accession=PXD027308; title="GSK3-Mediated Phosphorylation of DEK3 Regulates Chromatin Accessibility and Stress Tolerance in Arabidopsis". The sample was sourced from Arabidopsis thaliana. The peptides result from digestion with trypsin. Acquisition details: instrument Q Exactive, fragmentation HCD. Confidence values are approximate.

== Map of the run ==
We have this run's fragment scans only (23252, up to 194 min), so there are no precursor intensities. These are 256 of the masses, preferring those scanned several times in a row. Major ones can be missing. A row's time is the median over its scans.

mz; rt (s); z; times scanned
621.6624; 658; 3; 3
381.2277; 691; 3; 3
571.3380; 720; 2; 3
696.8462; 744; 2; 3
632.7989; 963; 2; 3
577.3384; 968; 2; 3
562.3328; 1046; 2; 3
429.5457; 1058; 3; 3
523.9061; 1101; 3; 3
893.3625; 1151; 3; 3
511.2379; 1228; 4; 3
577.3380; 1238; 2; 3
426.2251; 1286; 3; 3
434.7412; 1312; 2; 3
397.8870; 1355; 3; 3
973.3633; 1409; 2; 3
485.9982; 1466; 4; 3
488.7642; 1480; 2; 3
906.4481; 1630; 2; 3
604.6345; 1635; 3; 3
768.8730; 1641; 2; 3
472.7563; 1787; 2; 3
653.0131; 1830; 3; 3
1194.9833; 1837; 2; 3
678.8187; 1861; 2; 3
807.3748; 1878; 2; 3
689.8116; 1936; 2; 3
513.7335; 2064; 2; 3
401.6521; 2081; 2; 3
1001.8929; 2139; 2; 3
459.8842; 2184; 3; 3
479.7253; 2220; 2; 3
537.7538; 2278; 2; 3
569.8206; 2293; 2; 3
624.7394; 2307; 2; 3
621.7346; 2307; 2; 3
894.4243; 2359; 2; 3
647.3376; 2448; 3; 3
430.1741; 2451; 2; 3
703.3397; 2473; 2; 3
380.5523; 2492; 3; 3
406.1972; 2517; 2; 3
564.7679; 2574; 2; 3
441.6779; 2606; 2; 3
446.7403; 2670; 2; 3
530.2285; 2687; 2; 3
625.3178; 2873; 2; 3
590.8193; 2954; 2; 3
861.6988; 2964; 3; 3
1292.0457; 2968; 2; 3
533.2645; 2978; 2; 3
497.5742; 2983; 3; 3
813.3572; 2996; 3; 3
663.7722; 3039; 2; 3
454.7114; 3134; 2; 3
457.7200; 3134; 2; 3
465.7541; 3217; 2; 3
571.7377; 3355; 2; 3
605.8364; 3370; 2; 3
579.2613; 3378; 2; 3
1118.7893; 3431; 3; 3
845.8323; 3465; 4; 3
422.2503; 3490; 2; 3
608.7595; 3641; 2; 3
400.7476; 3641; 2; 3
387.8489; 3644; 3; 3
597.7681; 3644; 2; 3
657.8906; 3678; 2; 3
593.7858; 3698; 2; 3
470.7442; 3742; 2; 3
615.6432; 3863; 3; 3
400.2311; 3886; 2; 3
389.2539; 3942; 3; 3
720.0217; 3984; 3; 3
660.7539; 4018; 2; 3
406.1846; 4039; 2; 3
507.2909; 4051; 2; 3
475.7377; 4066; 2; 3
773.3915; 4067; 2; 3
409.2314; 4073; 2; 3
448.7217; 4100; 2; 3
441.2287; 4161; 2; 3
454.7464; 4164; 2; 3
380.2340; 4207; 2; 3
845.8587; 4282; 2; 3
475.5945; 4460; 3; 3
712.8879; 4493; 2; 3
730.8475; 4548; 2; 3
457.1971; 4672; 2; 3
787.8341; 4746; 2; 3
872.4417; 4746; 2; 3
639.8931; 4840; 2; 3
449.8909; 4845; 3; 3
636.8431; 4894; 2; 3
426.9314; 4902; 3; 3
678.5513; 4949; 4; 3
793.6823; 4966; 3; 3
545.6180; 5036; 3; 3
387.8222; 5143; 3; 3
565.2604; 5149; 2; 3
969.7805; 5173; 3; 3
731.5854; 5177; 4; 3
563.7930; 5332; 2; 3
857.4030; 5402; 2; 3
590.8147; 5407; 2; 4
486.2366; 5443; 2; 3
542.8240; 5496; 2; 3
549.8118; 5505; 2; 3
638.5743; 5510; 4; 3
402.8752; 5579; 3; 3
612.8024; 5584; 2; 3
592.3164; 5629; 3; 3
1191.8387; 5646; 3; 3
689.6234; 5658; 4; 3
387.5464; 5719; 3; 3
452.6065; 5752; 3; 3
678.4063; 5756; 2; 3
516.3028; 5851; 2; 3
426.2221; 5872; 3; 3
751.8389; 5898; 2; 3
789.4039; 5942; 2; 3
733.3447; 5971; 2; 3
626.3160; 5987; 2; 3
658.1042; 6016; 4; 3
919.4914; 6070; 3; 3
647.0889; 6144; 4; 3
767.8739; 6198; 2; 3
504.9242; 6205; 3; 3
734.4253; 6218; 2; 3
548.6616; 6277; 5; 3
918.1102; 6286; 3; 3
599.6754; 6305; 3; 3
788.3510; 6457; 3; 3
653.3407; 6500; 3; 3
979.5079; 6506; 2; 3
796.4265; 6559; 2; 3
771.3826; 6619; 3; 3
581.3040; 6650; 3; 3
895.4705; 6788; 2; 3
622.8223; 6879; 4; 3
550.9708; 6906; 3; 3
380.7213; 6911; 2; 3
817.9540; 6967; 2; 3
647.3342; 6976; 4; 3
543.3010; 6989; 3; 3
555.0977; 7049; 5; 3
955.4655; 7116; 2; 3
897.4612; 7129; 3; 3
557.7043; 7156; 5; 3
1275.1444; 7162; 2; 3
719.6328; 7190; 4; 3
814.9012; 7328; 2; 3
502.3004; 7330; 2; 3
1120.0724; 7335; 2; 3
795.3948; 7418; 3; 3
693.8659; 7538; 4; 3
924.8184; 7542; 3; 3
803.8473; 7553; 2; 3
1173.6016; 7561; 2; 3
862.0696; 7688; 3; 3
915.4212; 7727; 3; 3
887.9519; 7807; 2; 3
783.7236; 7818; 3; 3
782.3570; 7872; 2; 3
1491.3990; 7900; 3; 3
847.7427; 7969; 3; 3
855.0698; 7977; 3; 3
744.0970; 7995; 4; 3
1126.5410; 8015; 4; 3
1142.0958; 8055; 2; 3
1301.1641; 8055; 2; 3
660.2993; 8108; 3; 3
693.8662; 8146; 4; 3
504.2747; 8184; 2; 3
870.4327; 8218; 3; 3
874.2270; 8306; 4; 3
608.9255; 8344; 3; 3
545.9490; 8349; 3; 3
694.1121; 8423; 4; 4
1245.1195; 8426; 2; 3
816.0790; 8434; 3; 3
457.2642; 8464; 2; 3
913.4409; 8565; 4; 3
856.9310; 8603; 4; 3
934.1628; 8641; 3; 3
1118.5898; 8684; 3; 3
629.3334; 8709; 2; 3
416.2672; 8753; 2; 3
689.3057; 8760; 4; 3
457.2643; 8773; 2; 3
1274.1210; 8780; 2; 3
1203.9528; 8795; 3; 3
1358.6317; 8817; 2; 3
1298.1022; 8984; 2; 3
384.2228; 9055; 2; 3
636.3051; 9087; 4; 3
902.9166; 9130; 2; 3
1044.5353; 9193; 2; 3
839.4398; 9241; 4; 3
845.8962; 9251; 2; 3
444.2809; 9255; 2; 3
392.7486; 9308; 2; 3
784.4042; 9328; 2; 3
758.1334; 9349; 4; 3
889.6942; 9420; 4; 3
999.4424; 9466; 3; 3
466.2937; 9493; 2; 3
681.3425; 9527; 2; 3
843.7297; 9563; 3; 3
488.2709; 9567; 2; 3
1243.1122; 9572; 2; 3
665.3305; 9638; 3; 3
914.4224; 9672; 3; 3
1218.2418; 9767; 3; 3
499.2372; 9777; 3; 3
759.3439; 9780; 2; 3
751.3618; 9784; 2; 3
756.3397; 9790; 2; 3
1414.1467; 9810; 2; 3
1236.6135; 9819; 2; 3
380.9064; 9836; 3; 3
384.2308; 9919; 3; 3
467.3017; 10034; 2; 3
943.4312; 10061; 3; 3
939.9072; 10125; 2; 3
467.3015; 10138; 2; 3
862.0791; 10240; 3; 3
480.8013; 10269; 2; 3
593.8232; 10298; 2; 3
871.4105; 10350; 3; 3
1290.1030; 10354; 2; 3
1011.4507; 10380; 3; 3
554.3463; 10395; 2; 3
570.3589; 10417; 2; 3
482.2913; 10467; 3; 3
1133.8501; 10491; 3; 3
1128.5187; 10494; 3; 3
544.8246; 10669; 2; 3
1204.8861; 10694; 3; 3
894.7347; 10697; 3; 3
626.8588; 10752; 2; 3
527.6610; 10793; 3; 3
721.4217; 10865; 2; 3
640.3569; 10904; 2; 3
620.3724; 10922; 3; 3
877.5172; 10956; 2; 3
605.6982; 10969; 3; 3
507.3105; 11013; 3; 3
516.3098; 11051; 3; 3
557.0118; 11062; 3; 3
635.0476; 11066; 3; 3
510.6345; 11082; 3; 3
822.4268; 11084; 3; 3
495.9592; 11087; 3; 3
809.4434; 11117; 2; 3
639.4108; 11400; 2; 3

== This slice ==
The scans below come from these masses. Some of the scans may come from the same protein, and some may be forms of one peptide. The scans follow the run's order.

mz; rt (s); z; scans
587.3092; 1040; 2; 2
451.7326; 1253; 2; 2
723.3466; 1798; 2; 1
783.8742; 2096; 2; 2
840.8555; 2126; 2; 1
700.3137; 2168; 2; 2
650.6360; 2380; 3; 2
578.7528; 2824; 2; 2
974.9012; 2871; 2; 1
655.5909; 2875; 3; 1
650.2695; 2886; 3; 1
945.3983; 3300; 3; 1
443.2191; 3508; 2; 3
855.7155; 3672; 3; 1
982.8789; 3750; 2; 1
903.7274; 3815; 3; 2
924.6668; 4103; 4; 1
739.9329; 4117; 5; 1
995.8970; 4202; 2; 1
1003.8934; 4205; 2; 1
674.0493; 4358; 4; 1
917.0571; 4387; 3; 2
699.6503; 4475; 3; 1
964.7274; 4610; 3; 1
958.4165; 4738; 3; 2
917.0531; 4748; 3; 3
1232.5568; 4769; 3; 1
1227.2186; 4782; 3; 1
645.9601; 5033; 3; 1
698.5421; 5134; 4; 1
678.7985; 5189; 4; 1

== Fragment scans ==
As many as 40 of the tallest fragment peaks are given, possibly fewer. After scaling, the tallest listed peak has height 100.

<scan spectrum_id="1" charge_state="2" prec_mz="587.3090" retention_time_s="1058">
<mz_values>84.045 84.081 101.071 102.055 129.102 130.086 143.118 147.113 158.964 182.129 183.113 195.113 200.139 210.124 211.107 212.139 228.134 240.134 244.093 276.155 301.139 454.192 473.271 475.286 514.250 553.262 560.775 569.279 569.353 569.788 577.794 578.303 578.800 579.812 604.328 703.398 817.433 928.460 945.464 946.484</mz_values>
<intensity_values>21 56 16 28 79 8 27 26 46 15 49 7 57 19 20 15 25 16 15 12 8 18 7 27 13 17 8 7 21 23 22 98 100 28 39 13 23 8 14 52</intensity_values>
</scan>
First choice: QVENVEGK[+14.0157]EK 85% or something else 15%
Peak labels:
  578.800 precursor-NH3++
  578.303 precursor-H2O++
  129.102 y1-H2O+
  200.139 a2+
  84.081 imm(K-NH3)
  946.484 y8+
  604.328 y5+
  102.055 imm(E)
  475.286 y4+
  147.113 y1+
  228.134 b2+
  817.433 y7+
  84.045 imm(E-H2O)
  211.107 b2-NH3+
  210.124 b2-H2O+
  454.192 b4-NH3+
  553.262 b5-NH3+
  101.071 a1+
  244.093 int EN
  514.250 b9++
  703.398 y6+
  276.155 y2+
  130.086 y1-NH3+

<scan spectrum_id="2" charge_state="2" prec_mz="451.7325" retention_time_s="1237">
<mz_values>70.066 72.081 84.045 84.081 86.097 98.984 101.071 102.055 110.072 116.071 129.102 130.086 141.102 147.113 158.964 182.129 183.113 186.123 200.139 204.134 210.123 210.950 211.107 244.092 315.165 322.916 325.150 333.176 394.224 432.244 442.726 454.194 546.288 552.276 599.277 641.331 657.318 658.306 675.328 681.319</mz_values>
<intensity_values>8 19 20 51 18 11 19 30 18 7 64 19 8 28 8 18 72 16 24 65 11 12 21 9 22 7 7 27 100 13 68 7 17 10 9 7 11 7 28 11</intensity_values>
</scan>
Against scan 1, the neutral mass is about 271.15 Da lighter. Shared peaks include that scan's y1+. Moved by the same mass: scan 1's y4+ to 204.134 (y2+ here), y5+ to 333.176 (y3+ here), y6+ to 432.244 (y4+ here), y7+ to 546.288 (y5+ here), y8+ to 675.328 (y6+ here).
First choice: QVENVEGK 99%
Peak labels:
  442.726 precursor-H2O++
  204.134 y2+
  129.102 y1-H2O+
  84.081 imm(K-NH3)
  102.055 imm(E)
  675.328 y6+
  147.113 y1+
  333.176 y3+
  200.139 a2+
  315.165 y3-H2O+
  211.107 b2-NH3+
  84.045 imm(E-H2O)
  72.081 imm(V)
  130.086 y1-NH3+
  101.071 a1+
  546.288 y5+
  186.123 y2-H2O+
  432.244 y4+
  681.319 b6-H2O+
  657.318 y6-H2O+
  210.123 b2-H2O+
  552.276 b5-H2O+
  244.092 int EN
  658.306 y6-NH3+
  454.194 b4-NH3+

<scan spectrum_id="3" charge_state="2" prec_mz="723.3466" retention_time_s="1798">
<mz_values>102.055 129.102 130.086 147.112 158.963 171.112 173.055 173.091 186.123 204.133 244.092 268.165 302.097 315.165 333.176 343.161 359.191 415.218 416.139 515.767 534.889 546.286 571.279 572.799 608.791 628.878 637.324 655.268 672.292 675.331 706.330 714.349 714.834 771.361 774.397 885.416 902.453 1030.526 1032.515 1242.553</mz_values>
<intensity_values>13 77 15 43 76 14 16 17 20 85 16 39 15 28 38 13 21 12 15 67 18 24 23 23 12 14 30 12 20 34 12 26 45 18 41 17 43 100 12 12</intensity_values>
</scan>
Against scan 2, this peptide measures about 543.23 Da heavier. The peaks in common include that scan's y1+, y2+, y3+, y5+ and y6+.
First choice: GDENKQVENVEGK 99%
Peak labels:
  204.133 y2+
  129.102 y1-H2O+
  714.834 precursor-NH3++
  902.453 y8+
  147.112 y1+
  774.397 y7+
  333.176 y3+
  675.331 y6+
  637.324 y11++
  315.165 y3-H2O+
  546.286 y5+
  572.799 y10++
  672.292 b6+
  186.123 y2-H2O+
  771.361 b7+
  244.092 int EN
  173.055 b2+
  302.097 b3+
  130.086 y1-NH3+
  416.139 b4+
  102.055 imm(E)
  343.161 int VEN
  1242.553 b11+
  415.218 y4-NH3+
  655.268 b6-NH3+

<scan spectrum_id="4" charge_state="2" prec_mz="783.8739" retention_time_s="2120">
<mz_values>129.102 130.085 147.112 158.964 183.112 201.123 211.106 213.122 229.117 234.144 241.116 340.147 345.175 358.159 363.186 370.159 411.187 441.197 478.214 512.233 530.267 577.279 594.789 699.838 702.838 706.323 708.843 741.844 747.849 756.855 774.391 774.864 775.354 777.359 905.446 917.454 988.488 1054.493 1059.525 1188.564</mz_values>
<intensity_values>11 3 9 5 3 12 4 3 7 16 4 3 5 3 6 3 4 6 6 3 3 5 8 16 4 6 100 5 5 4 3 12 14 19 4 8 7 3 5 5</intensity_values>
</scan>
First choice: EVEAAK[+162.0528]AEVDESK 85% or something else 15%
Peak labels:
  777.359 y7+
  234.144 y2+
  775.354 precursor-NH3++
  774.864 precursor-H2O++
  201.123 a2+
  129.102 y1-H2O+
  147.112 y1+
  229.117 b2+
  363.186 y3+
  706.323 y6+
  478.214 y4+
  345.175 y3-H2O+
  577.279 y5+
  411.187 b4-H2O+
  211.106 b2-H2O+
  130.085 y1-NH3+
  358.159 b3+
  340.147 b3-H2O+

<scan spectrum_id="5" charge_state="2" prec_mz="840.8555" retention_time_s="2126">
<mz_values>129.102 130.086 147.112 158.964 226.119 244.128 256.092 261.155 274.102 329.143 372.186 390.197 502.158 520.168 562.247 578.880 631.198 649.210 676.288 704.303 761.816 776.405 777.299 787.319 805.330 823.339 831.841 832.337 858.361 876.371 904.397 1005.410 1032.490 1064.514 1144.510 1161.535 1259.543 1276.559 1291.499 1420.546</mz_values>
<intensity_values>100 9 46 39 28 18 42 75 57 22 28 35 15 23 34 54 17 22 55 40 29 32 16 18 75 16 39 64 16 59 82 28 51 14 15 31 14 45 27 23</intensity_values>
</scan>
First choice: GTDMDEKVENGDENK 99%
Peak labels:
  129.102 y1-H2O+
  904.397 y8+
  805.330 y7+
  261.155 y2+
  832.337 precursor-NH3++
  876.371 b8+
  274.102 b3+
  676.288 y6+
  1032.490 y9+
  147.112 y1+
  1276.559 y11+
  256.092 b3-H2O+
  704.303 y12++
  831.841 precursor-H2O++
  390.197 y3+
  562.247 y5+
  1161.535 y10+
  761.816 y13++
  372.186 y3-H2O+
  1005.410 b9+
  1291.499 b12+
  1420.546 b13+
  520.168 b5+
  649.210 b6+
  787.319 y7-H2O+
  244.128 y2-NH3+
  631.198 b6-H2O+
  777.299 b7+
  858.361 b8-H2O+
  1144.510 y10-NH3+
  502.158 b5-H2O+
  1259.543 y11-NH3+
  130.086 y1-NH3+

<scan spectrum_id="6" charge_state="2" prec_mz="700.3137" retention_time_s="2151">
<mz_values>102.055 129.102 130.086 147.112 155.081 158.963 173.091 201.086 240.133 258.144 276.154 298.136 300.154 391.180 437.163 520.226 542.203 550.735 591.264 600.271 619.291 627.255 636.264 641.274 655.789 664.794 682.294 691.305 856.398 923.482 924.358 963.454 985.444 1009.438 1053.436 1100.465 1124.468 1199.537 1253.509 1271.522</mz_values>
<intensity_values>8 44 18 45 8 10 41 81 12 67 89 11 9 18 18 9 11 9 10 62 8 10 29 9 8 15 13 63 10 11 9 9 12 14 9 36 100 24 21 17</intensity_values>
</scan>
First choice: AEVDESKVEDEK with a sodium ion in place of a proton (+21.982 Da) (unlocalised) 90%
Peak labels:
  1124.468 b10+
  276.154 y2+
  201.086 b2+
  258.144 y2-H2O+
  691.305 precursor-H2O++
  600.271 y10++
  147.112 y1+
  129.102 y1-H2O+
  173.091 a2+
  1100.465 y9+
  1199.537 y10+
  1253.509 b11+
  437.163 b4+
  130.086 y1-NH3+
  391.180 y3+
  664.794 y11++
  1009.438 b9+
  627.255 b11++
  591.264 y10-H2O++
  963.454 y8+
  520.226 y4+
  550.735 y9++
  300.154 b3+
  102.055 imm(E)
  619.291 y5+
  655.789 y11-H2O++

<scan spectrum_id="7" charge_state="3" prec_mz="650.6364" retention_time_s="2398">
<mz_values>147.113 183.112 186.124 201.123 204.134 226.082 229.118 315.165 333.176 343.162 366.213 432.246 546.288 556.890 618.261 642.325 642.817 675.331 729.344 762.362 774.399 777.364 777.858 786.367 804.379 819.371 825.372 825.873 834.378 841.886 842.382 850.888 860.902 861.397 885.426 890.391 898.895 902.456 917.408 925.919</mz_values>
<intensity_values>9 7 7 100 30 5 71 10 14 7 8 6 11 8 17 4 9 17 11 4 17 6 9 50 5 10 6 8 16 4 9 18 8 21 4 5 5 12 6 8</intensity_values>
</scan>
Relative to scan 3, this peptide measures about 504.21 Da heavier. Shared peaks include scan 3's y1+, y2+, y3+, y5+, y6+, y7+ and y8+.
First choice: VENGDENK[+162.0528]QVENVEGK 55% or something else 45%
Peak labels:
  201.123 a2+
  229.118 b2+
  204.134 y2+
  861.397 y14++
  675.331 y6+
  774.399 y7+
  333.176 y3+
  902.456 y8+
  546.288 y5+
  315.165 a3+
  147.113 y1+
  925.919 y15++
  186.124 y2-H2O+
  343.162 b3+
  432.246 y4+
  917.408 y15-NH3++
  804.379 y13++
  885.426 y8-NH3+

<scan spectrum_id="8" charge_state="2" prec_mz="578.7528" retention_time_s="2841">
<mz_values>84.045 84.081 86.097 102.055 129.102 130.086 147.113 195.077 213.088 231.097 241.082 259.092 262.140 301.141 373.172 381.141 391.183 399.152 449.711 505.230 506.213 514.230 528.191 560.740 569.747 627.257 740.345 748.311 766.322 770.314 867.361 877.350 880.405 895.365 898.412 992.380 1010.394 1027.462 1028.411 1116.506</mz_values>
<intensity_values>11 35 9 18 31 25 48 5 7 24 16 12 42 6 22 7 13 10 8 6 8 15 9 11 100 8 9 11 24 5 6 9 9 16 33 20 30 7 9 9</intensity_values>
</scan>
First choice: unknown

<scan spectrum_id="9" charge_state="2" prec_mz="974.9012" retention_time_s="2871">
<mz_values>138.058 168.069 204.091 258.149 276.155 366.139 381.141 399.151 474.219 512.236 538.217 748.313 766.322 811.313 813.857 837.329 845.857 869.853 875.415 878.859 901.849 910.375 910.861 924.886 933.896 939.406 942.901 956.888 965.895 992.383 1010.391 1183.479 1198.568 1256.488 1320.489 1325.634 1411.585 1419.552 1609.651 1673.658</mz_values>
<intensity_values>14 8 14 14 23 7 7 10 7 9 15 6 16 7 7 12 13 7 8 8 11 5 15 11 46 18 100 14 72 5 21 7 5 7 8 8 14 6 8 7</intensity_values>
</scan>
First choice: EEGTLVDEDKGTDM[+15.9949]DEK with a sodium ion in place of a proton (+21.982 Da) (unlocalised) 90%
Peak labels:
  942.901 precursor-CH4SO++
  965.895 precursor-H2O++
  276.155 y2+
  1010.391 b9+
  939.406 y8+
  766.322 b7+
  538.217 y4+
  1411.585 b13+
  845.857 y15++
  837.329 b15++
  901.849 b16++
  399.151 b4-H2O+
  512.236 b5-H2O+
  875.415 y8-CH4SO+
  1320.489 y11+
  1609.651 b15-CH4SO+
  811.313 y7+
  1256.488 y11-CH4SO+
  1673.658 b15+
  474.219 y4-CH4SO+
  1183.479 y10+
  813.857 y15-CH4SO++
  1419.552 y12+
  748.313 b7-H2O+
  992.383 b9-H2O+
  910.375 y16++

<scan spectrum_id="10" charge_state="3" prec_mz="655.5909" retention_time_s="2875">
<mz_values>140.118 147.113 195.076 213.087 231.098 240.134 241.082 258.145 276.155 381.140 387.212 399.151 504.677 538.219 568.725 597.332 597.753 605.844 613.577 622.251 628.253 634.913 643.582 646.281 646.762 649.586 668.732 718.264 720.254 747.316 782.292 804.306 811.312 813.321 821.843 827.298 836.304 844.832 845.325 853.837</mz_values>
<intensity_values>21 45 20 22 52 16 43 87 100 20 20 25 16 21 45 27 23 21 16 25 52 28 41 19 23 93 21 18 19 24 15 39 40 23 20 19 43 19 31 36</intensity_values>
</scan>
Relative to scan 9, the neutral mass is about 15.96 Da heavier. The peaks in common include that scan's y2+, y4+ and y7+. Moved by the same mass, divided by the ion's charge: scan 9's b7+ to 782.292, b15++ to 845.325, y15++ to 853.837.
First choice: EEGTLVDEDKGTDM[+15.9949]DEK with a calcium ion in place of two protons (+37.947 Da); the site is not settled 90%
Peak labels:
  276.155 y2+
  649.586 precursor-H2O+++
  258.145 y2-H2O+
  231.098 a2+
  147.113 y1+
  568.725 b10-H2O++
  836.304 b15-H2O++
  241.082 b2-H2O+
  811.312 y7+
  853.837 y15++
  845.325 b15++
  399.151 b4-H2O+
  747.316 y7-CH4SO+
  668.732 y11++
  538.219 y4+
  821.843 y15-CH4SO++
  844.832 y15-H2O++
  718.264 y12++
  782.292 b7+

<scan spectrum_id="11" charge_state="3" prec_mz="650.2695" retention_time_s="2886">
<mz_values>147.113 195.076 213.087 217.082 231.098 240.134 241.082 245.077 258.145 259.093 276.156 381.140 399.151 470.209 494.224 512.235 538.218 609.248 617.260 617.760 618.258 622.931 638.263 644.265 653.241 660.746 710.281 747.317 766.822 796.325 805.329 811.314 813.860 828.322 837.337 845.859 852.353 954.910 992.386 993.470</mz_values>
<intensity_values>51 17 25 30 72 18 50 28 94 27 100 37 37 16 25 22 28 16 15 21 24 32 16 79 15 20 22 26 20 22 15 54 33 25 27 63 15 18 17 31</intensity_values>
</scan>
The same neutral mass as scan 9, at another charge and at about the same time. Shared peaks include scan 9's y2+, y4+, y7+ and y15++.
First choice: EEGTLVDEDKGTDM[+15.9949]DEK plus a sodium ion in place of a proton (+21.982 Da), site not determined 90%
Peak labels:
  276.156 y2+
  258.145 y2-H2O+
  644.265 precursor-H2O+++
  231.098 a2+
  845.859 y15++
  811.314 y7+
  147.113 y1+
  241.082 b2-H2O+
  399.151 b4-H2O+
  813.860 y15-CH4SO++
  217.082 int TD
  245.077 int ED
  538.218 y4+
  259.093 b2+
  747.317 y7-CH4SO+
  828.322 b15-H2O++
  710.281 y12++
  512.235 b5-H2O+
  660.746 y11++
  766.822 y13++
  992.386 b9-H2O+
  470.209 y8++
  653.241 y5+

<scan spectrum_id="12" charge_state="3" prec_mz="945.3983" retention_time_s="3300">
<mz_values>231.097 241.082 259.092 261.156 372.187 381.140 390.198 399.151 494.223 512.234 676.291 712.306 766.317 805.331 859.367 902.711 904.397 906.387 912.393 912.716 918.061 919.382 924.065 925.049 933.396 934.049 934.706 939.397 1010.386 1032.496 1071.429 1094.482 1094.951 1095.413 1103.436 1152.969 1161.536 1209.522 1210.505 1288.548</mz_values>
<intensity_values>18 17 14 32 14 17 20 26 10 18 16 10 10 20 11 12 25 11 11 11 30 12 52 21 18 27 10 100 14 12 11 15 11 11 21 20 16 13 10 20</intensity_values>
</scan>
Relative to scan 9, the neutral mass is about 885.39 Da heavier. The peaks in common include scan 9's b7+ and b9+. Moved by the same mass, divided by the ion's charge: scan 9's y2+ to 1161.536 (y10+ here), y15++ to 1288.548 (y23++ here).
First choice: EEGTLVDEDKGTDM[+15.9949]DEKVENGDENK plus a sodium ion in place of a proton (+21.982 Da), site not determined 90%
Peak labels:
  939.397 precursor-H2O+++
  924.065 precursor-CH4SO+++
  261.156 y2+
  399.151 b4-H2O+
  904.397 y8+
  1103.436 y19++
  805.331 y7+
  1152.969 y20++
  1288.548 y23++
  390.198 y3+
  231.097 a2+
  512.234 b5-H2O+
  241.082 b2-H2O+
  1161.536 y10+
  676.291 y6+
  372.187 y3-H2O+
  259.092 b2+
  1010.386 b9+
  1209.522 y21++
  1032.496 y9+
  859.367 y23+++
  1071.429 b19-NH3++
  766.317 b7+
  712.306 y12++

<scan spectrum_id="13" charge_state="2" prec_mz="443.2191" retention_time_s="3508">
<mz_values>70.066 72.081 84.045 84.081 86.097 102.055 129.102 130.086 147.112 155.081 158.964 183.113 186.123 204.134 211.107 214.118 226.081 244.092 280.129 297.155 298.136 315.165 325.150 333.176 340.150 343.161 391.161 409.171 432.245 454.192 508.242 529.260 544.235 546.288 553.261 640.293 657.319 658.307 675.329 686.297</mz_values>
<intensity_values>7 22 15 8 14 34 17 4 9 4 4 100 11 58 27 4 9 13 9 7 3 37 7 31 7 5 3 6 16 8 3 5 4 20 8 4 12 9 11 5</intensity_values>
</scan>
Against scan 2, the neutral mass is about 17.03 Da lighter. Shared peaks include scan 2's y1+, y2+, y3+, y4+, y5+ and y6+.
First choice: [-17.0265]-QVENVEGK 99%
Peak labels:
  183.113 a2+
  204.134 y2+
  315.165 y3-H2O+
  102.055 imm(E)
  333.176 y3+
  211.107 b2+
  72.081 imm(V)
  546.288 y5+
  129.102 y1-H2O+
  432.245 y4+
  84.045 a1+
  244.092 int EN
  657.319 y6-H2O+
  675.329 y6+
  186.123 y2-H2O+
  658.307 y6-NH3+
  147.112 y1+
  226.081 int EN-H2O
  84.081 imm(K-NH3)
  553.261 b5+
  454.192 b4+
  340.150 b3+
  325.150 int VEN-H2O
  343.161 int VEN
  529.260 y5-NH3+
  214.118 int NV
  130.086 y1-NH3+

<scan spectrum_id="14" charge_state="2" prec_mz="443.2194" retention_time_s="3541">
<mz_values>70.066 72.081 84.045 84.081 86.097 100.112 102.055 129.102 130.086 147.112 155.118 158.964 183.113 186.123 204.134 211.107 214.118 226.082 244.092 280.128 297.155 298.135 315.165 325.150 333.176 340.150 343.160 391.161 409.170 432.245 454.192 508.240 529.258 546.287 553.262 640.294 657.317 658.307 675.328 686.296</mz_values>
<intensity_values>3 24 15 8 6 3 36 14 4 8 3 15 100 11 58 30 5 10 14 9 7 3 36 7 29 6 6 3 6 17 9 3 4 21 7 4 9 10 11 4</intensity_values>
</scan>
The same precursor as scan 13. Shared peaks include scan 13's b4+, b5+, y1+, y2+, y3+, y4+, y5+ and y6+.
First choice: [-17.0265]-QVENVEGK 99%
Peak labels:
  183.113 a2+
  204.134 y2+
  315.165 y3-H2O+
  102.055 imm(E)
  211.107 b2+
  333.176 y3+
  72.081 imm(V)
  546.287 y5+
  432.245 y4+
  84.045 a1+
  129.102 y1-H2O+
  244.092 int EN
  675.328 y6+
  186.123 y2-H2O+
  226.082 int EN-H2O
  658.307 y6-NH3+
  657.317 y6-H2O+
  454.192 b4+
  147.112 y1+
  84.081 imm(K-NH3)
  325.150 int VEN-H2O
  553.262 b5+
  340.150 b3+
  343.160 int VEN
  214.118 int NV
  529.258 y5-NH3+
  130.086 y1-NH3+

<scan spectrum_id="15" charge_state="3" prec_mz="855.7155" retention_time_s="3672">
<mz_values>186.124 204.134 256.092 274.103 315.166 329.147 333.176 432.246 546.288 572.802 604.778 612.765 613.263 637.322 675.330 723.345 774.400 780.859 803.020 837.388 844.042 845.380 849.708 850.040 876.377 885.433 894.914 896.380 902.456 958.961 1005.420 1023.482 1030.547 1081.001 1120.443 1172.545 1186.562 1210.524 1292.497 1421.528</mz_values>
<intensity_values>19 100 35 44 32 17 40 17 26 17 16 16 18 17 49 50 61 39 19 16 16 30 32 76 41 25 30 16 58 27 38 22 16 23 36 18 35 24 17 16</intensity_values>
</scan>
Relative to scan 5, the neutral mass is about 884.43 Da heavier. The peaks in common include scan 5's b3+, b8+ and b9+.
First choice: GTDMDEKVEN[+0.9840]GDENKQVENVEGK 99%
Peak labels:
  204.134 y2+
  850.040 precursor-NH3+++
  774.400 y7+
  902.456 y8+
  723.345 y13++
  675.330 y6+
  274.103 b3+
  876.377 b8+
  333.176 y3+
  780.859 y14++
  1005.420 b9+
  1120.443 b10+
  256.092 b3-H2O+
  315.166 y3-H2O+
  849.708 precursor-H2O+++
  894.914 y16++
  845.380 y15++
  958.961 y17++
  546.288 y5+
  885.433 y8-NH3+
  1081.001 y19++
  1023.482 y18++
  186.124 y2-H2O+
  803.020 y21+++
  637.322 y11++
  1292.497 b12+
  572.802 y10++
  432.246 y4+
  1421.528 b13+
  1030.547 y9+

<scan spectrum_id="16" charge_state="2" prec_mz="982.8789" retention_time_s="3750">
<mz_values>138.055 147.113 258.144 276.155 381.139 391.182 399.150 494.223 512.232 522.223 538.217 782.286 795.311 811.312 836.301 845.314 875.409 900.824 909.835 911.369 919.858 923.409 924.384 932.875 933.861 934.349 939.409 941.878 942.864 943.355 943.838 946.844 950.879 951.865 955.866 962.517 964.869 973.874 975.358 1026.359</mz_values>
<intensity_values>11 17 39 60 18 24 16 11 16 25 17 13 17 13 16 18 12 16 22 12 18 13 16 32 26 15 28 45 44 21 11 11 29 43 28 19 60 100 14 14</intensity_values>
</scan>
First choice: EEGTLVDEDKGTDM[+15.9949]DEK with a calcium ion in place of two protons (+37.947 Da) (unlocalised) 40% or something else 60%
Peak labels:
  973.874 precursor-H2O++
  276.155 y2+
  258.144 y2-H2O+
  950.879 precursor-CH4SO++
  939.409 y8+
  391.182 y3+
  909.835 b16++
  845.314 b15++
  538.217 y4+
  147.113 y1+
  836.301 b15-H2O++
  399.150 b4-H2O+
  512.232 b5-H2O+
  900.824 b16-H2O++
  1026.359 b9+
  782.286 b7+
  811.312 y7+
  875.409 y8-CH4SO+

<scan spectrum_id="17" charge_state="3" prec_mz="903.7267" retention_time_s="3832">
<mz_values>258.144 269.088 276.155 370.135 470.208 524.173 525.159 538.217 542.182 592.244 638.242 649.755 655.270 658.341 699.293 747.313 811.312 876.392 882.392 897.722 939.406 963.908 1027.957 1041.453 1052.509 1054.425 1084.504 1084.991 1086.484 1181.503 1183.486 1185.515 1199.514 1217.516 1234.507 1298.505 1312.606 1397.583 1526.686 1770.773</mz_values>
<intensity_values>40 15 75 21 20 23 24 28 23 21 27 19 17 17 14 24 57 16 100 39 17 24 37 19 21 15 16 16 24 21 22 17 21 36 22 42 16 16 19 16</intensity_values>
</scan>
Against scan 10, this peptide measures about 744.41 Da heavier. Shared peaks include scan 10's y2+, y4+ and y7+. Shifted by that mass, divided by the ion's charge: that scan's b7+ to 1526.686 (b15+ here), b15++ to 1217.516 (b23++ here).
First choice: D[-18.0106]GNTGDIKEEGTLVDEDKGTDM[+15.9949]DEK 65% or DGNTGD[-18.0106]IKEEGTLVDEDKGTDM[+15.9949]DEK 15% or DGNT[-18.0106]GDIKEEGTLVDEDKGTDM[+15.9949]DEK 5% or something else 15%
These differ only in where the modification sits.
Peak labels under the best match:
  882.392 precursor-CH4SO+++
  276.155 y2+
  811.312 y7+
  1298.505 y11+
  258.144 y2-H2O+
  897.722 precursor-H2O+++
  1027.957 y18++
  1217.516 b23++
  538.217 y4+
  638.242 b7-NH3+
  963.908 y17++
  747.313 y13-NH3++
  1086.484 b21++
  525.159 b6-NH3+
  524.173 b6-H2O+
  542.182 b6+
  1183.486 y10+
  1234.507 y11-CH4SO+
  370.135 b4+
  1181.503 b12-H2O+
  592.244 y10++
  1199.514 b12+
  470.208 y8++
  1526.686 b15+
  649.755 y11++
  1041.453 b10+
  655.270 b7+
  939.406 y8+
  1770.773 b17+
  1084.504 y19++
  1397.583 y12+
  1312.606 b13+
  269.088 b3+
  1054.425 y9+
  699.293 y12++

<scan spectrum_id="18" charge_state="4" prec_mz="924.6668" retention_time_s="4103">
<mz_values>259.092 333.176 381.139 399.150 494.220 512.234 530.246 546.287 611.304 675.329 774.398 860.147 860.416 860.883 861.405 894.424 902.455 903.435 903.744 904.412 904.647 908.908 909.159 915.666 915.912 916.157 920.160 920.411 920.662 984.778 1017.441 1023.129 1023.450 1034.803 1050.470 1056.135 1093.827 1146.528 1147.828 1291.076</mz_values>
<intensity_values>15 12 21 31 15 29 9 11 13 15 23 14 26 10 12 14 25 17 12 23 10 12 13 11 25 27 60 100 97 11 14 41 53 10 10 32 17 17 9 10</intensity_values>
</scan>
Compared with scan 3, the neutral mass is about 2249.96 Da heavier. Recurring here: scan 3's y3+, y5+, y6+, y7+ and y8+.
First choice: EEGTLVDEDKGTDM[+15.9949]DEKVENGDENKQVENVEGK 90%
Peak labels:
  920.411 precursor-NH3++++
  920.662 precursor-NH3++++ M+1
  920.160 precursor-H2O++++
  1056.135 y28+++
  399.150 b4-H2O+
  512.234 b5-H2O+
  902.455 y8+
  774.398 y7+
  1093.827 y29+++
  1146.528 y31+++
  259.092 b2+
  675.329 y6+
  860.147 y31++++
  894.424 y16++
  611.304 b6-H2O+
  333.176 y3+
  546.287 y5+
  984.778 y26+++
  530.246 b5+

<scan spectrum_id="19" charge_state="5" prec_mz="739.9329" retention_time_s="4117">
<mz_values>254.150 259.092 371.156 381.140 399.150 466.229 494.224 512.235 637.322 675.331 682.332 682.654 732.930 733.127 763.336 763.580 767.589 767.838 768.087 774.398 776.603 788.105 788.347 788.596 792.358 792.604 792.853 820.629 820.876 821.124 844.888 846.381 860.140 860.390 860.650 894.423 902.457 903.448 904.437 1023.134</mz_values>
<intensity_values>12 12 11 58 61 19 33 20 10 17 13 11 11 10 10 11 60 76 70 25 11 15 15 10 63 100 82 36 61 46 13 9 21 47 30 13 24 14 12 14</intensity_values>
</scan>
The same neutral mass as scan 18, at another charge and at about the same time. Shared peaks include scan 18's b2+, y6+, y7+, y8+ and y16++.
First choice: EEGTLVDEDKGTDM[+15.9949]DEKVENGDENKQVENVEGK 90%
Peak labels:
  399.150 b4-H2O+
  774.398 y7+
  902.457 y8+
  512.235 b5-H2O+
  675.331 y6+
  894.423 y16++
  682.332 y18+++
  844.888 y15++
  259.092 b2+
  637.322 y11++

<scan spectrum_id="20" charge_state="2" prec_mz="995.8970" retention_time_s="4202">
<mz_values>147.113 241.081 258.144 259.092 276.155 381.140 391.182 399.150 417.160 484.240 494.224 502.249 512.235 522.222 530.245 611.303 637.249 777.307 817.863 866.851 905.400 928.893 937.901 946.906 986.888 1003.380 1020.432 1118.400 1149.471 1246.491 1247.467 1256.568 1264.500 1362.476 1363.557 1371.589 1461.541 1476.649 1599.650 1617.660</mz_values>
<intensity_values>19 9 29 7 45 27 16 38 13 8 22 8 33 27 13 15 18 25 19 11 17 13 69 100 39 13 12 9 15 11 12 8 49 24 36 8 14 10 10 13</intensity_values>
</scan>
Compared with scan 10, the neutral mass is about 26.03 Da heavier. Shared peaks include that scan's y1+ and y2+. Shifted by that mass, divided by the ion's charge: scan 10's y15++ to 866.851.
First choice: EEGTLVDEDKGT[+79.9663]DMDEK 98%
Peak labels:
  946.906 precursor-H3PO4++
  1264.500 y11-H3PO4+
  276.155 y2+
  986.888 precursor-H2O++
  399.150 b4-H2O+
  1363.557 y12-H3PO4+
  512.235 b5-H2O+
  258.144 y2-H2O+
  522.222 y4+
  777.307 y7-H3PO4+
  1362.476 y11+
  817.863 y15-H3PO4++
  147.113 y1+
  637.249 y5+
  905.400 y8-H3PO4+
  391.182 y3+
  1149.471 y10-H3PO4+
  611.303 b6-H2O+
  1461.541 y12+
  417.160 b4+
  530.245 b5+
  1617.660 b15-H3PO4+
  1003.380 y8+
  1020.432 y9-H3PO4+
  866.851 y15++
  1476.649 y13-H3PO4+
  1118.400 y9+
  241.081 b2-H2O+
  502.249 a5+
  1371.589 b13-H3PO4+
  1256.568 b12-H3PO4+
  259.092 b2+

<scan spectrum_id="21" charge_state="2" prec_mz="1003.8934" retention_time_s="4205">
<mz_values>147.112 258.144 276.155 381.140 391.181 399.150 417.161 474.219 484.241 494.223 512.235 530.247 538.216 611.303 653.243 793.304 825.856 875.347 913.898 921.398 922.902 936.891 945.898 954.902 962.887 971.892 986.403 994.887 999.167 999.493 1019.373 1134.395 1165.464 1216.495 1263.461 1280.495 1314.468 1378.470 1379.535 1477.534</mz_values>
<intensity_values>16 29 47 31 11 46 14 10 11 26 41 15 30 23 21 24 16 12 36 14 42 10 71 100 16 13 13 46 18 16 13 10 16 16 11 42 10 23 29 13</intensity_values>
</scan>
Compared with scan 20, this peptide measures about 15.99 Da heavier. The peaks in common include that scan's b4+, b5+, y1+, y2+ and y3+. Moved by the same mass: scan 20's y4+ to 538.216, y5+ to 653.243, y8+ to 1019.373, y9+ to 1134.395, y11+ to 1378.470.
First choice: EEGTLVDEDKGT[+79.9663]DM[+15.9949]DEK 98%
Peak labels:
  954.902 precursor-H3PO4++
  276.155 y2+
  994.887 precursor-H2O++
  399.150 b4-H2O+
  1280.495 y11-H3PO4+
  512.235 b5-H2O+
  538.216 y4+
  258.144 y2-H2O+
  793.304 y7-H3PO4+
  1378.470 y11+
  611.303 b6-H2O+
  653.243 y5+
  147.112 y1+
  825.856 y15-H3PO4++
  1165.464 y10-H3PO4+
  530.247 b5+
  921.398 y8-H3PO4+
  417.161 b4+
  1477.534 y12+
  971.892 precursor-CH4SO++
  1019.373 y8+
  391.181 y3+
  474.219 y4-CH4SO+
  1134.395 y9+
  1314.468 y11-CH4SO+

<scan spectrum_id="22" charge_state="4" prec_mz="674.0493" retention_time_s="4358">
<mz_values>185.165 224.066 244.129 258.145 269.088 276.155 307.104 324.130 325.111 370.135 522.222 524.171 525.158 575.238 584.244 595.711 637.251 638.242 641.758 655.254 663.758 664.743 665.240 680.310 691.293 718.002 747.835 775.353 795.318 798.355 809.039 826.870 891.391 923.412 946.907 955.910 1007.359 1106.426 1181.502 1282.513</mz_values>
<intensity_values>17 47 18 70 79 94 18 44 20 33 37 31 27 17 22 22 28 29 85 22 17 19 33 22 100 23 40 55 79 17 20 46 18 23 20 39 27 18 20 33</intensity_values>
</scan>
Against scan 20, this peptide measures about 702.39 Da heavier. The peaks in common include scan 20's y2+, y4+ and y5+.
First choice: D[-18.0106]GNTGDIKEEGTLVDEDKGTDMDEK 70% or DGNTGD[-18.0106]IKEEGTLVDEDKGTDMDEK 10% or something else 20%
These differ only in where the modification sits.
Peak labels under the best match:
  691.293 y12++
  276.155 y2+
  641.758 y11++
  795.318 y7+
  269.088 b3+
  258.145 y2-H2O+
  775.353 y21+++
  826.870 y15++
  747.835 y13++
  955.910 y17++
  522.222 y4+
  370.135 b4+
  1282.513 y11+
  524.171 b6-H2O+
  638.242 b7-NH3+
  637.251 y5+
  525.158 b6-NH3+
  718.002 y19+++
  923.412 y8+
  584.244 y10++
  680.310 y18+++
  1181.502 b12-H2O+
  809.039 y22+++
  946.907 y17-H2O++
  244.129 int DK
  891.391 y16++
  798.355 y14++
  575.238 y10-H2O++

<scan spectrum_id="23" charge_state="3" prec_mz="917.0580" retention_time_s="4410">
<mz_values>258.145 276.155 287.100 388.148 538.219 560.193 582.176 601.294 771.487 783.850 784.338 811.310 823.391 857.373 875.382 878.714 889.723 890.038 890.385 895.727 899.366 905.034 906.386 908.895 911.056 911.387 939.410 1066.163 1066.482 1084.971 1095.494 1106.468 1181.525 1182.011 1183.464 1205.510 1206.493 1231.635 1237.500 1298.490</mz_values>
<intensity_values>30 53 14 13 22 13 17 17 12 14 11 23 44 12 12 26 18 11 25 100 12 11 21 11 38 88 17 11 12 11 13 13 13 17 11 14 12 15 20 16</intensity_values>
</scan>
First choice: DGNTGDIKEEGTLVDEDKGTDM[+15.9949]DEK with a sodium ion in place of a proton (+21.982 Da); the site is not settled 40% or something else 60%
Peak labels:
  895.727 precursor-CH4SO+++
  911.387 precursor-NH3+++
  276.155 y2+
  911.056 precursor-H2O+++
  258.145 y2-H2O+
  878.714 y24+++
  811.310 y7+
  538.219 y4+
  1237.500 b23++
  939.410 y8+
  287.100 b3+
  783.850 b15++
  1106.468 b21++
  1181.525 y21++
  560.193 b6+
  1095.494 y19++
  388.148 b4+
  1183.464 y10+
  784.338 b8-NH3+

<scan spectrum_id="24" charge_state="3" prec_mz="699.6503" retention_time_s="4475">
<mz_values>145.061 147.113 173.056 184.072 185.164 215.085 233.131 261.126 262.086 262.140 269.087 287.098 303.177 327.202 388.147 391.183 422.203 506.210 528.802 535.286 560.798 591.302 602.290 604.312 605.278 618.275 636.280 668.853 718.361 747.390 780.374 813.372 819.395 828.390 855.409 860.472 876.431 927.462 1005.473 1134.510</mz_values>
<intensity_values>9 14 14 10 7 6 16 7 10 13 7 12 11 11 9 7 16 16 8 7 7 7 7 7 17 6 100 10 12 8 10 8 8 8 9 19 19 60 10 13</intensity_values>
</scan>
First choice: DGNTGDIK[+162.0528]EEGTLVDEDK 85% or something else 15%
Peak labels:
  876.431 y8+
  605.278 y5+
  506.210 y4+
  173.056 b2+
  147.113 y1+
  262.140 y2+
  1134.510 y10+
  718.361 y6+
  287.098 b3+
  1005.473 y9+
  388.147 b4+
  855.409 y14++
  145.061 a2+
  391.183 y3+
  269.087 b3-H2O+

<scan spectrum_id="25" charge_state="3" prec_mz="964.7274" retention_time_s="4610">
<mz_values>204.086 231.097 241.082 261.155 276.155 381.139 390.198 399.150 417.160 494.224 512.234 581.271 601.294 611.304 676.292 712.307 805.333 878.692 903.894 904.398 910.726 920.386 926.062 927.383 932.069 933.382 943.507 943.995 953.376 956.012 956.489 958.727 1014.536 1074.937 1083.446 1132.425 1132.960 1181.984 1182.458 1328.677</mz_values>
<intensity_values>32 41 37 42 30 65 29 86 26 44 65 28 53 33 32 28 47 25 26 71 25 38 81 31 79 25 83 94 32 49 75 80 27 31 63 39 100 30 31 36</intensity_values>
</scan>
Compared with scan 12, this peptide measures about 57.99 Da heavier. Shared peaks include scan 12's y2+, y3+, y6+, y7+, y8+ and y12++. Shifted by that mass, divided by the ion's charge: scan 12's y19++ to 1132.425, y20++ to 1181.984, y23+++ to 878.692.
First choice: EEGTLVDEDKGT[+79.9663]DM[+15.9949]DEKVENGDENK 90%
Peak labels:
  1132.960 y20-H3PO4++
  399.150 b4-H2O+
  958.727 precursor-H2O+++
  932.069 precursor-H3PO4+++
  904.398 y8+
  512.234 b5-H2O+
  1083.446 y19-H3PO4++
  805.333 y7+
  261.155 y2+
  231.097 a2+
  1132.425 y19++
  241.082 b2-H2O+
  611.304 b6-H2O+
  676.292 y6+
  1074.937 y18++
  1181.984 y20++
  390.198 y3+
  712.307 y12++
  581.271 y10++
  417.160 b4+
  903.894 y16-H3PO4++
  878.692 y23+++

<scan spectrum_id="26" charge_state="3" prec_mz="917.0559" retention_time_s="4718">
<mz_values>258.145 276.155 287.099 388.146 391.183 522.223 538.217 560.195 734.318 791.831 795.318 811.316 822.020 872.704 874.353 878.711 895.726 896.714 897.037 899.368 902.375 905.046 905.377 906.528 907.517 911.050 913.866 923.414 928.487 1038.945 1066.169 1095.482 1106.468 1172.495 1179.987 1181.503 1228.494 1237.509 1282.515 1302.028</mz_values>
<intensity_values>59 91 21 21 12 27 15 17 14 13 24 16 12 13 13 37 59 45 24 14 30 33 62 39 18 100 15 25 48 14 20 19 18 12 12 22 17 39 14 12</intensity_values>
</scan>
Relative to scan 24, the neutral mass is about 652.22 Da heavier. Recurring here: scan 24's b3+ and b4+. Moved by the same mass, divided by the ion's charge: scan 24's y14++ to 1181.503 (y21++ here).
First choice: DGNTGDIKEEGTLVDEDKGTDMDEK, carrying a potassium ion in place of a proton (+37.956 Da) at an undetermined site 90%
Peak labels:
  911.050 precursor-H2O+++
  276.155 y2+
  258.145 y2-H2O+
  1237.509 b23++
  878.711 y24+++
  522.223 y4+
  923.414 y8+
  795.318 y7+
  1181.503 y21++
  287.099 b3+
  388.146 b4+
  1095.482 y19++
  1228.494 b23-H2O++
  560.195 b6+
  913.866 b17++
  1282.515 y11+
  1038.945 y18++
  734.318 b14++
  791.831 b15++
  1179.987 b22++
  1172.495 y21-H2O++
  391.183 y3+
  1302.028 b24++

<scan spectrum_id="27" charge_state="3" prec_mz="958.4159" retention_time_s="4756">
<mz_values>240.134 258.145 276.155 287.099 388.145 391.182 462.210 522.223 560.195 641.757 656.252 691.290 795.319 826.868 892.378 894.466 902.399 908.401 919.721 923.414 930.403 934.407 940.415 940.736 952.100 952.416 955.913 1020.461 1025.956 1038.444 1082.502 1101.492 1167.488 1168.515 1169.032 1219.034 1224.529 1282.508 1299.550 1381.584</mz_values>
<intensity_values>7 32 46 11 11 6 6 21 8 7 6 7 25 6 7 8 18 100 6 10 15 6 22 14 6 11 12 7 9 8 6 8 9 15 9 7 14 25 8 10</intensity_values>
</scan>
Against scan 24, this peptide measures about 776.30 Da heavier. Recurring here: that scan's b3+ and b4+. Moved by the same mass: that scan's y1+ to 923.414 (y8+ here), y2+ to 1038.444 (y9+ here), y3+ to 1167.488 (y10+ here), y4+ to 1282.508 (y11+ here), y5+ to 1381.584 (y12+ here).
First choice: DGNTGDIK[+162.0528]EEGTLVDEDKGTDMDEK 85% or something else 15%
Peak labels:
  276.155 y2+
  258.145 y2-H2O+
  795.319 y7+
  1282.508 y11+
  522.223 y4+
  955.913 y17++
  388.145 b4+
  952.416 precursor-H2O+++
  287.099 b3+
  1381.584 y12+
  923.414 y8+
  1167.488 y10+
  1038.444 y9+
  1299.550 b23++
  560.195 b6+
  691.290 y12++
  641.757 y11++
  391.182 y3+
  826.868 y15++
  656.252 b7-NH3+
  462.210 y8++

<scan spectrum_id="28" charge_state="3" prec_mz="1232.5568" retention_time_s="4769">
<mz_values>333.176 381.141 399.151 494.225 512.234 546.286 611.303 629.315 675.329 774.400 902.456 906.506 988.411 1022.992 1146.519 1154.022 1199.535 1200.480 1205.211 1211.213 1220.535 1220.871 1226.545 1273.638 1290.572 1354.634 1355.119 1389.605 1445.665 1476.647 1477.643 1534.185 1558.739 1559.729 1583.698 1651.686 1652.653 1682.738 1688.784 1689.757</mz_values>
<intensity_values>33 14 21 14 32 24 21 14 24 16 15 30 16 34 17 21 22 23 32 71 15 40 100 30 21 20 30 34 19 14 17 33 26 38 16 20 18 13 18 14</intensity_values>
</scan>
The same neutral mass as scan 18, in a different charge state, but 11 min later. Recurring here: that scan's y3+, y5+, y6+, y7+, y8+ and y31+++.
First choice: EEGTLVDEDKGTDM[+15.9949]DEKVENGDENKQVENVEGK 90%
Peak labels:
  1226.545 precursor-H2O+++
  1211.213 precursor-CH4SO+++
  1559.729 y14+
  1022.992 y18++
  1389.605 b13+
  333.176 y3+
  1534.185 y27++
  512.234 b5-H2O+
  1273.638 y11+
  546.286 y5+
  675.329 y6+
  399.151 b4-H2O+
  1290.572 y23++
  611.303 b6-H2O+
  1154.022 y20++
  1354.634 y24++
  1688.784 y15+
  1146.519 y31+++
  988.411 b9+
  1583.698 y28++
  774.400 y7+
  902.456 y8+
  629.315 b6+
  1476.647 y26++

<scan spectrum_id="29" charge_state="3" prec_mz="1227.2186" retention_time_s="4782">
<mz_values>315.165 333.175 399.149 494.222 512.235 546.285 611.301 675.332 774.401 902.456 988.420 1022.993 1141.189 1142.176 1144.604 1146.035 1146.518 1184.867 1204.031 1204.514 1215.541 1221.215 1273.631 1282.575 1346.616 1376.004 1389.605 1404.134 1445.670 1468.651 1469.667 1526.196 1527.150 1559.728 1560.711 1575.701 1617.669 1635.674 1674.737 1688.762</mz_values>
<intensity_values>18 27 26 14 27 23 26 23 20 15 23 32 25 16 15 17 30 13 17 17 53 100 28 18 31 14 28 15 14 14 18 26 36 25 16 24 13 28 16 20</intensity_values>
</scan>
Against scan 19, the neutral mass is about 15.99 Da lighter. Shared peaks include that scan's y6+, y7+ and y8+.
First choice: EEGTLVDEDKGTDMDEKVENGDENKQVENVEGK 99%
Peak labels:
  1221.215 precursor-H2O+++
  1022.993 y18++
  1346.616 y24++
  1389.605 b13+
  1635.674 b15+
  1273.631 y11+
  333.175 y3+
  512.235 b5-H2O+
  399.149 b4-H2O+
  1526.196 y27++
  611.301 b6-H2O+
  1141.189 y31+++
  1559.728 y14+
  1575.701 y28++
  988.420 b9+
  546.285 y5+
  675.332 y6+
  774.401 y7+
  1688.762 y15+
  315.165 y3-H2O+
  1282.575 y23++
  1146.035 y20++
  1204.031 b22++
  1144.604 y10+
  1404.134 y25++
  902.456 y8+
  1445.670 y13+
  1468.651 y26++
  1617.669 b15-H2O+

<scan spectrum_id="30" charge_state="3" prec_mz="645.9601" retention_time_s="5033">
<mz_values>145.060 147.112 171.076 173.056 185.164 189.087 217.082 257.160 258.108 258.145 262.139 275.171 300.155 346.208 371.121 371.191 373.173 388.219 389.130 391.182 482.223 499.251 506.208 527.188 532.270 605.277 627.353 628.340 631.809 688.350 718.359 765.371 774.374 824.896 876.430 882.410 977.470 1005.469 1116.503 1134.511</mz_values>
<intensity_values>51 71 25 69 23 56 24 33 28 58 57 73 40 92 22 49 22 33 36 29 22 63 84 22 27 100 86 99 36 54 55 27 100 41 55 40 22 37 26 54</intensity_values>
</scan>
Compared with scan 24, this peptide measures about 161.07 Da lighter. Shared peaks include scan 24's y2+, y3+, y4+, y5+, y6+, y8+, y9+ and y10+.
First choice: DGN[+0.9840]TGDIKEEGTLVDEDK 99%
Peak labels:
  605.277 y5+
  774.374 y14++
  506.208 y4+
  147.112 y1+
  173.056 b2+
  258.145 int KE
  262.139 y2+
  189.087 int N[+0.9840]T-CO
  876.430 y8+
  718.359 y6+
  688.350 y12++
  1134.511 y10+
  145.060 a2+
  824.896 y15++
  882.410 y16++
  1005.469 y9+
  631.809 y11++
  389.130 b4+
  391.182 y3+
  765.371 y14-H2O++
  1116.503 y10-H2O+
  217.082 int N[+0.9840]T
  371.121 b4-H2O+
  373.173 y3-H2O+

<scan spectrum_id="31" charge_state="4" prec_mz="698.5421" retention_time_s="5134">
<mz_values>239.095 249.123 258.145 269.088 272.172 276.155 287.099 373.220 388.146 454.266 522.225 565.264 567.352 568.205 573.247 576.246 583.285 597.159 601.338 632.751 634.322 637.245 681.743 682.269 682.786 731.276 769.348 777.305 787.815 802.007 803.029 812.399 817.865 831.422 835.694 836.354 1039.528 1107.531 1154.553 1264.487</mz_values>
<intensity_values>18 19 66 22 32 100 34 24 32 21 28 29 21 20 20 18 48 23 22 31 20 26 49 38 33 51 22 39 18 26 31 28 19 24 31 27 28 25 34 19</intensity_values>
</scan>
Relative to scan 20, this peptide measures about 800.36 Da heavier. Recurring here: that scan's y2+, y4+ and y5+.
First choice: DGNTGDIKEEGTLVDEDKGT[+79.9663]DMDEK 85% or something else 15%
Peak labels:
  276.155 y2+
  258.145 y2-H2O+
  731.276 y12++
  681.743 y11++
  777.305 y7-H3PO4+
  287.099 b3+
  388.146 b4+
  835.694 y22+++
  632.751 y11-H3PO4++
  522.225 y4+
  637.245 y5+
  802.007 y21+++
  269.088 b3-H2O+
  817.865 y15-H3PO4++
  1264.487 y11-H3PO4+
  787.815 y13++

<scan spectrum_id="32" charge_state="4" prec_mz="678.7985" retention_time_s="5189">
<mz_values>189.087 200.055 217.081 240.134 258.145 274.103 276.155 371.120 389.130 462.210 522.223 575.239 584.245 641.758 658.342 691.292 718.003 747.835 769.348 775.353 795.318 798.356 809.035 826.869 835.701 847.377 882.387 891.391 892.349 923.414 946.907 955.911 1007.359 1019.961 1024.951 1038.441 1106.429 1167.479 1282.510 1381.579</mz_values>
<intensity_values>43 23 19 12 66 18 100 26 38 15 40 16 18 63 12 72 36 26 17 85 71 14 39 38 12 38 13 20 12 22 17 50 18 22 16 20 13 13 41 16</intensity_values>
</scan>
Compared with scan 30, the neutral mass is about 776.31 Da heavier. Shared peaks include that scan's b4+. Moved by the same mass: scan 30's y1+ to 923.414 (y8+ here), y2+ to 1038.441 (y9+ here), y3+ to 1167.479 (y10+ here), y4+ to 1282.510 (y11+ here), y5+ to 1381.579 (y12+ here).
First choice: DGN[+0.9840]TGDIKEEGTLVDEDKGTDMDEK 90%
Peak labels:
  276.155 y2+
  775.353 y21+++
  691.292 y12++
  795.318 y7+
  258.145 y2-H2O+
  641.758 y11++
  955.911 y17++
  189.087 int N[+0.9840]T-CO
  1282.510 y11+
  522.223 y4+
  809.035 y22+++
  389.130 b4+
  847.377 y23+++
  826.869 y15++
  718.003 y19+++
  747.835 y13++
  371.120 b4-H2O+
  1019.961 y18++
  923.414 y8+
  1038.441 y9+
  891.391 y16++
  217.081 int N[+0.9840]T
  584.245 y10++
  274.103 int GN[+0.9840]T
  946.907 y17-H2O++
  1381.579 y12+
  575.239 y10-H2O++
  462.210 y8++
  798.356 y14++
  1167.479 y10+
  882.387 y16-H2O++

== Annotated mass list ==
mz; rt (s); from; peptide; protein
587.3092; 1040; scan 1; QVENVEGK[+14.0157]EK; DEK3
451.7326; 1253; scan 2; QVENVEGK; DEK3
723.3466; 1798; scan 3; GDENKQVENVEGK; DEK3
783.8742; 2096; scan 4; EVEAAK[+162.0528]AEVDESK; DEK3
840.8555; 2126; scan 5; GTDMDEKVENGDENK; DEK3
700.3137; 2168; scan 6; AEVDESKVEDEK + a sodium ion in place of a proton (+21.982 Da) (site open); DEK3
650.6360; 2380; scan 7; VENGDENK[+162.0528]QVENVEGK (uncertain); DEK3, if the peptide is right
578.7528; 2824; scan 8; unknown; -
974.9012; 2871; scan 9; EEGTLVDEDKGTDM[+15.9949]DEK, carrying a sodium ion in place of a proton (+21.982 Da) at an undetermined site; DEK3
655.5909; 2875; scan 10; EEGTLVDEDKGTDM[+15.9949]DEK and a calcium ion in place of two protons (+37.947 Da), position not fixed by the fragments; DEK3
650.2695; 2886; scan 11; EEGTLVDEDKGTDM[+15.9949]DEK with a sodium ion in place of a proton (+21.982 Da); the site is not settled; DEK3
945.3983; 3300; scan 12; EEGTLVDEDKGTDM[+15.9949]DEKVENGDENK + a sodium ion in place of a proton (+21.982 Da) (site open); DEK3
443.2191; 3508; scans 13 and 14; [-17.0265]-QVENVEGK; DEK3
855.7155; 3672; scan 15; GTDMDEKVEN[+0.9840]GDENKQVENVEGK; DEK3
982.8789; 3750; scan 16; EEGTLVDEDKGTDM[+15.9949]DEK, carrying a calcium ion in place of two protons (+37.947 Da) at an undetermined site (only a guess); DEK3, if the peptide is right
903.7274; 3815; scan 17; D[-18.0106]GNTGDIKEEGTLVDEDKGTDM[+15.9949]DEK (site uncertain); DEK3
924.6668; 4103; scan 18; EEGTLVDEDKGTDM[+15.9949]DEKVENGDENKQVENVEGK; DEK3
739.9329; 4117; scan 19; EEGTLVDEDKGTDM[+15.9949]DEKVENGDENKQVENVEGK; DEK3
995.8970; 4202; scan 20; EEGTLVDEDKGT[+79.9663]DMDEK; DEK3
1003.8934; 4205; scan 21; EEGTLVDEDKGT[+79.9663]DM[+15.9949]DEK; DEK3
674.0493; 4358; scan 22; D[-18.0106]GNTGDIKEEGTLVDEDKGTDMDEK (uncertain); DEK3, if the peptide is right
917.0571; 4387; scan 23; DGNTGDIKEEGTLVDEDKGTDM[+15.9949]DEK, carrying a sodium ion in place of a proton (+21.982 Da) at an undetermined site (only a guess); DEK3, if the peptide is right
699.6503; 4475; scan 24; DGNTGDIK[+162.0528]EEGTLVDEDK; DEK3
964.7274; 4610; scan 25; EEGTLVDEDKGT[+79.9663]DM[+15.9949]DEKVENGDENK; DEK3
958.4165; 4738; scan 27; DGNTGDIK[+162.0528]EEGTLVDEDKGTDMDEK; DEK3
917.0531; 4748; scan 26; DGNTGDIKEEGTLVDEDKGTDMDEK and a potassium ion in place of a proton (+37.956 Da), position not fixed by the fragments; DEK3
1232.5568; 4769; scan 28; EEGTLVDEDKGTDM[+15.9949]DEKVENGDENKQVENVEGK; DEK3
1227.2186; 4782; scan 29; EEGTLVDEDKGTDMDEKVENGDENKQVENVEGK; DEK3
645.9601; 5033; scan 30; DGN[+0.9840]TGDIKEEGTLVDEDK; DEK3
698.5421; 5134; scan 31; DGNTGDIKEEGTLVDEDKGT[+79.9663]DMDEK; DEK3
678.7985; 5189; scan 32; DGN[+0.9840]TGDIKEEGTLVDEDKGTDMDEK; DEK3

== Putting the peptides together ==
- Scans 1, 2, 3, 4, 5, 6, 9, 10, 11, 12, 13, 14, 15, 17, 18, 19, 20, 21, 24, 25, 26, 27, 28, 29, 30, 31 and 32: 12 peptides of DEK domain-containing chromatin-associated protein 3 (DEK3, Q9SUA1). These scans cover residues 175-217 and 227-244 of its 763 residues. Scans 7, 16, 22 and 23 may belong here too.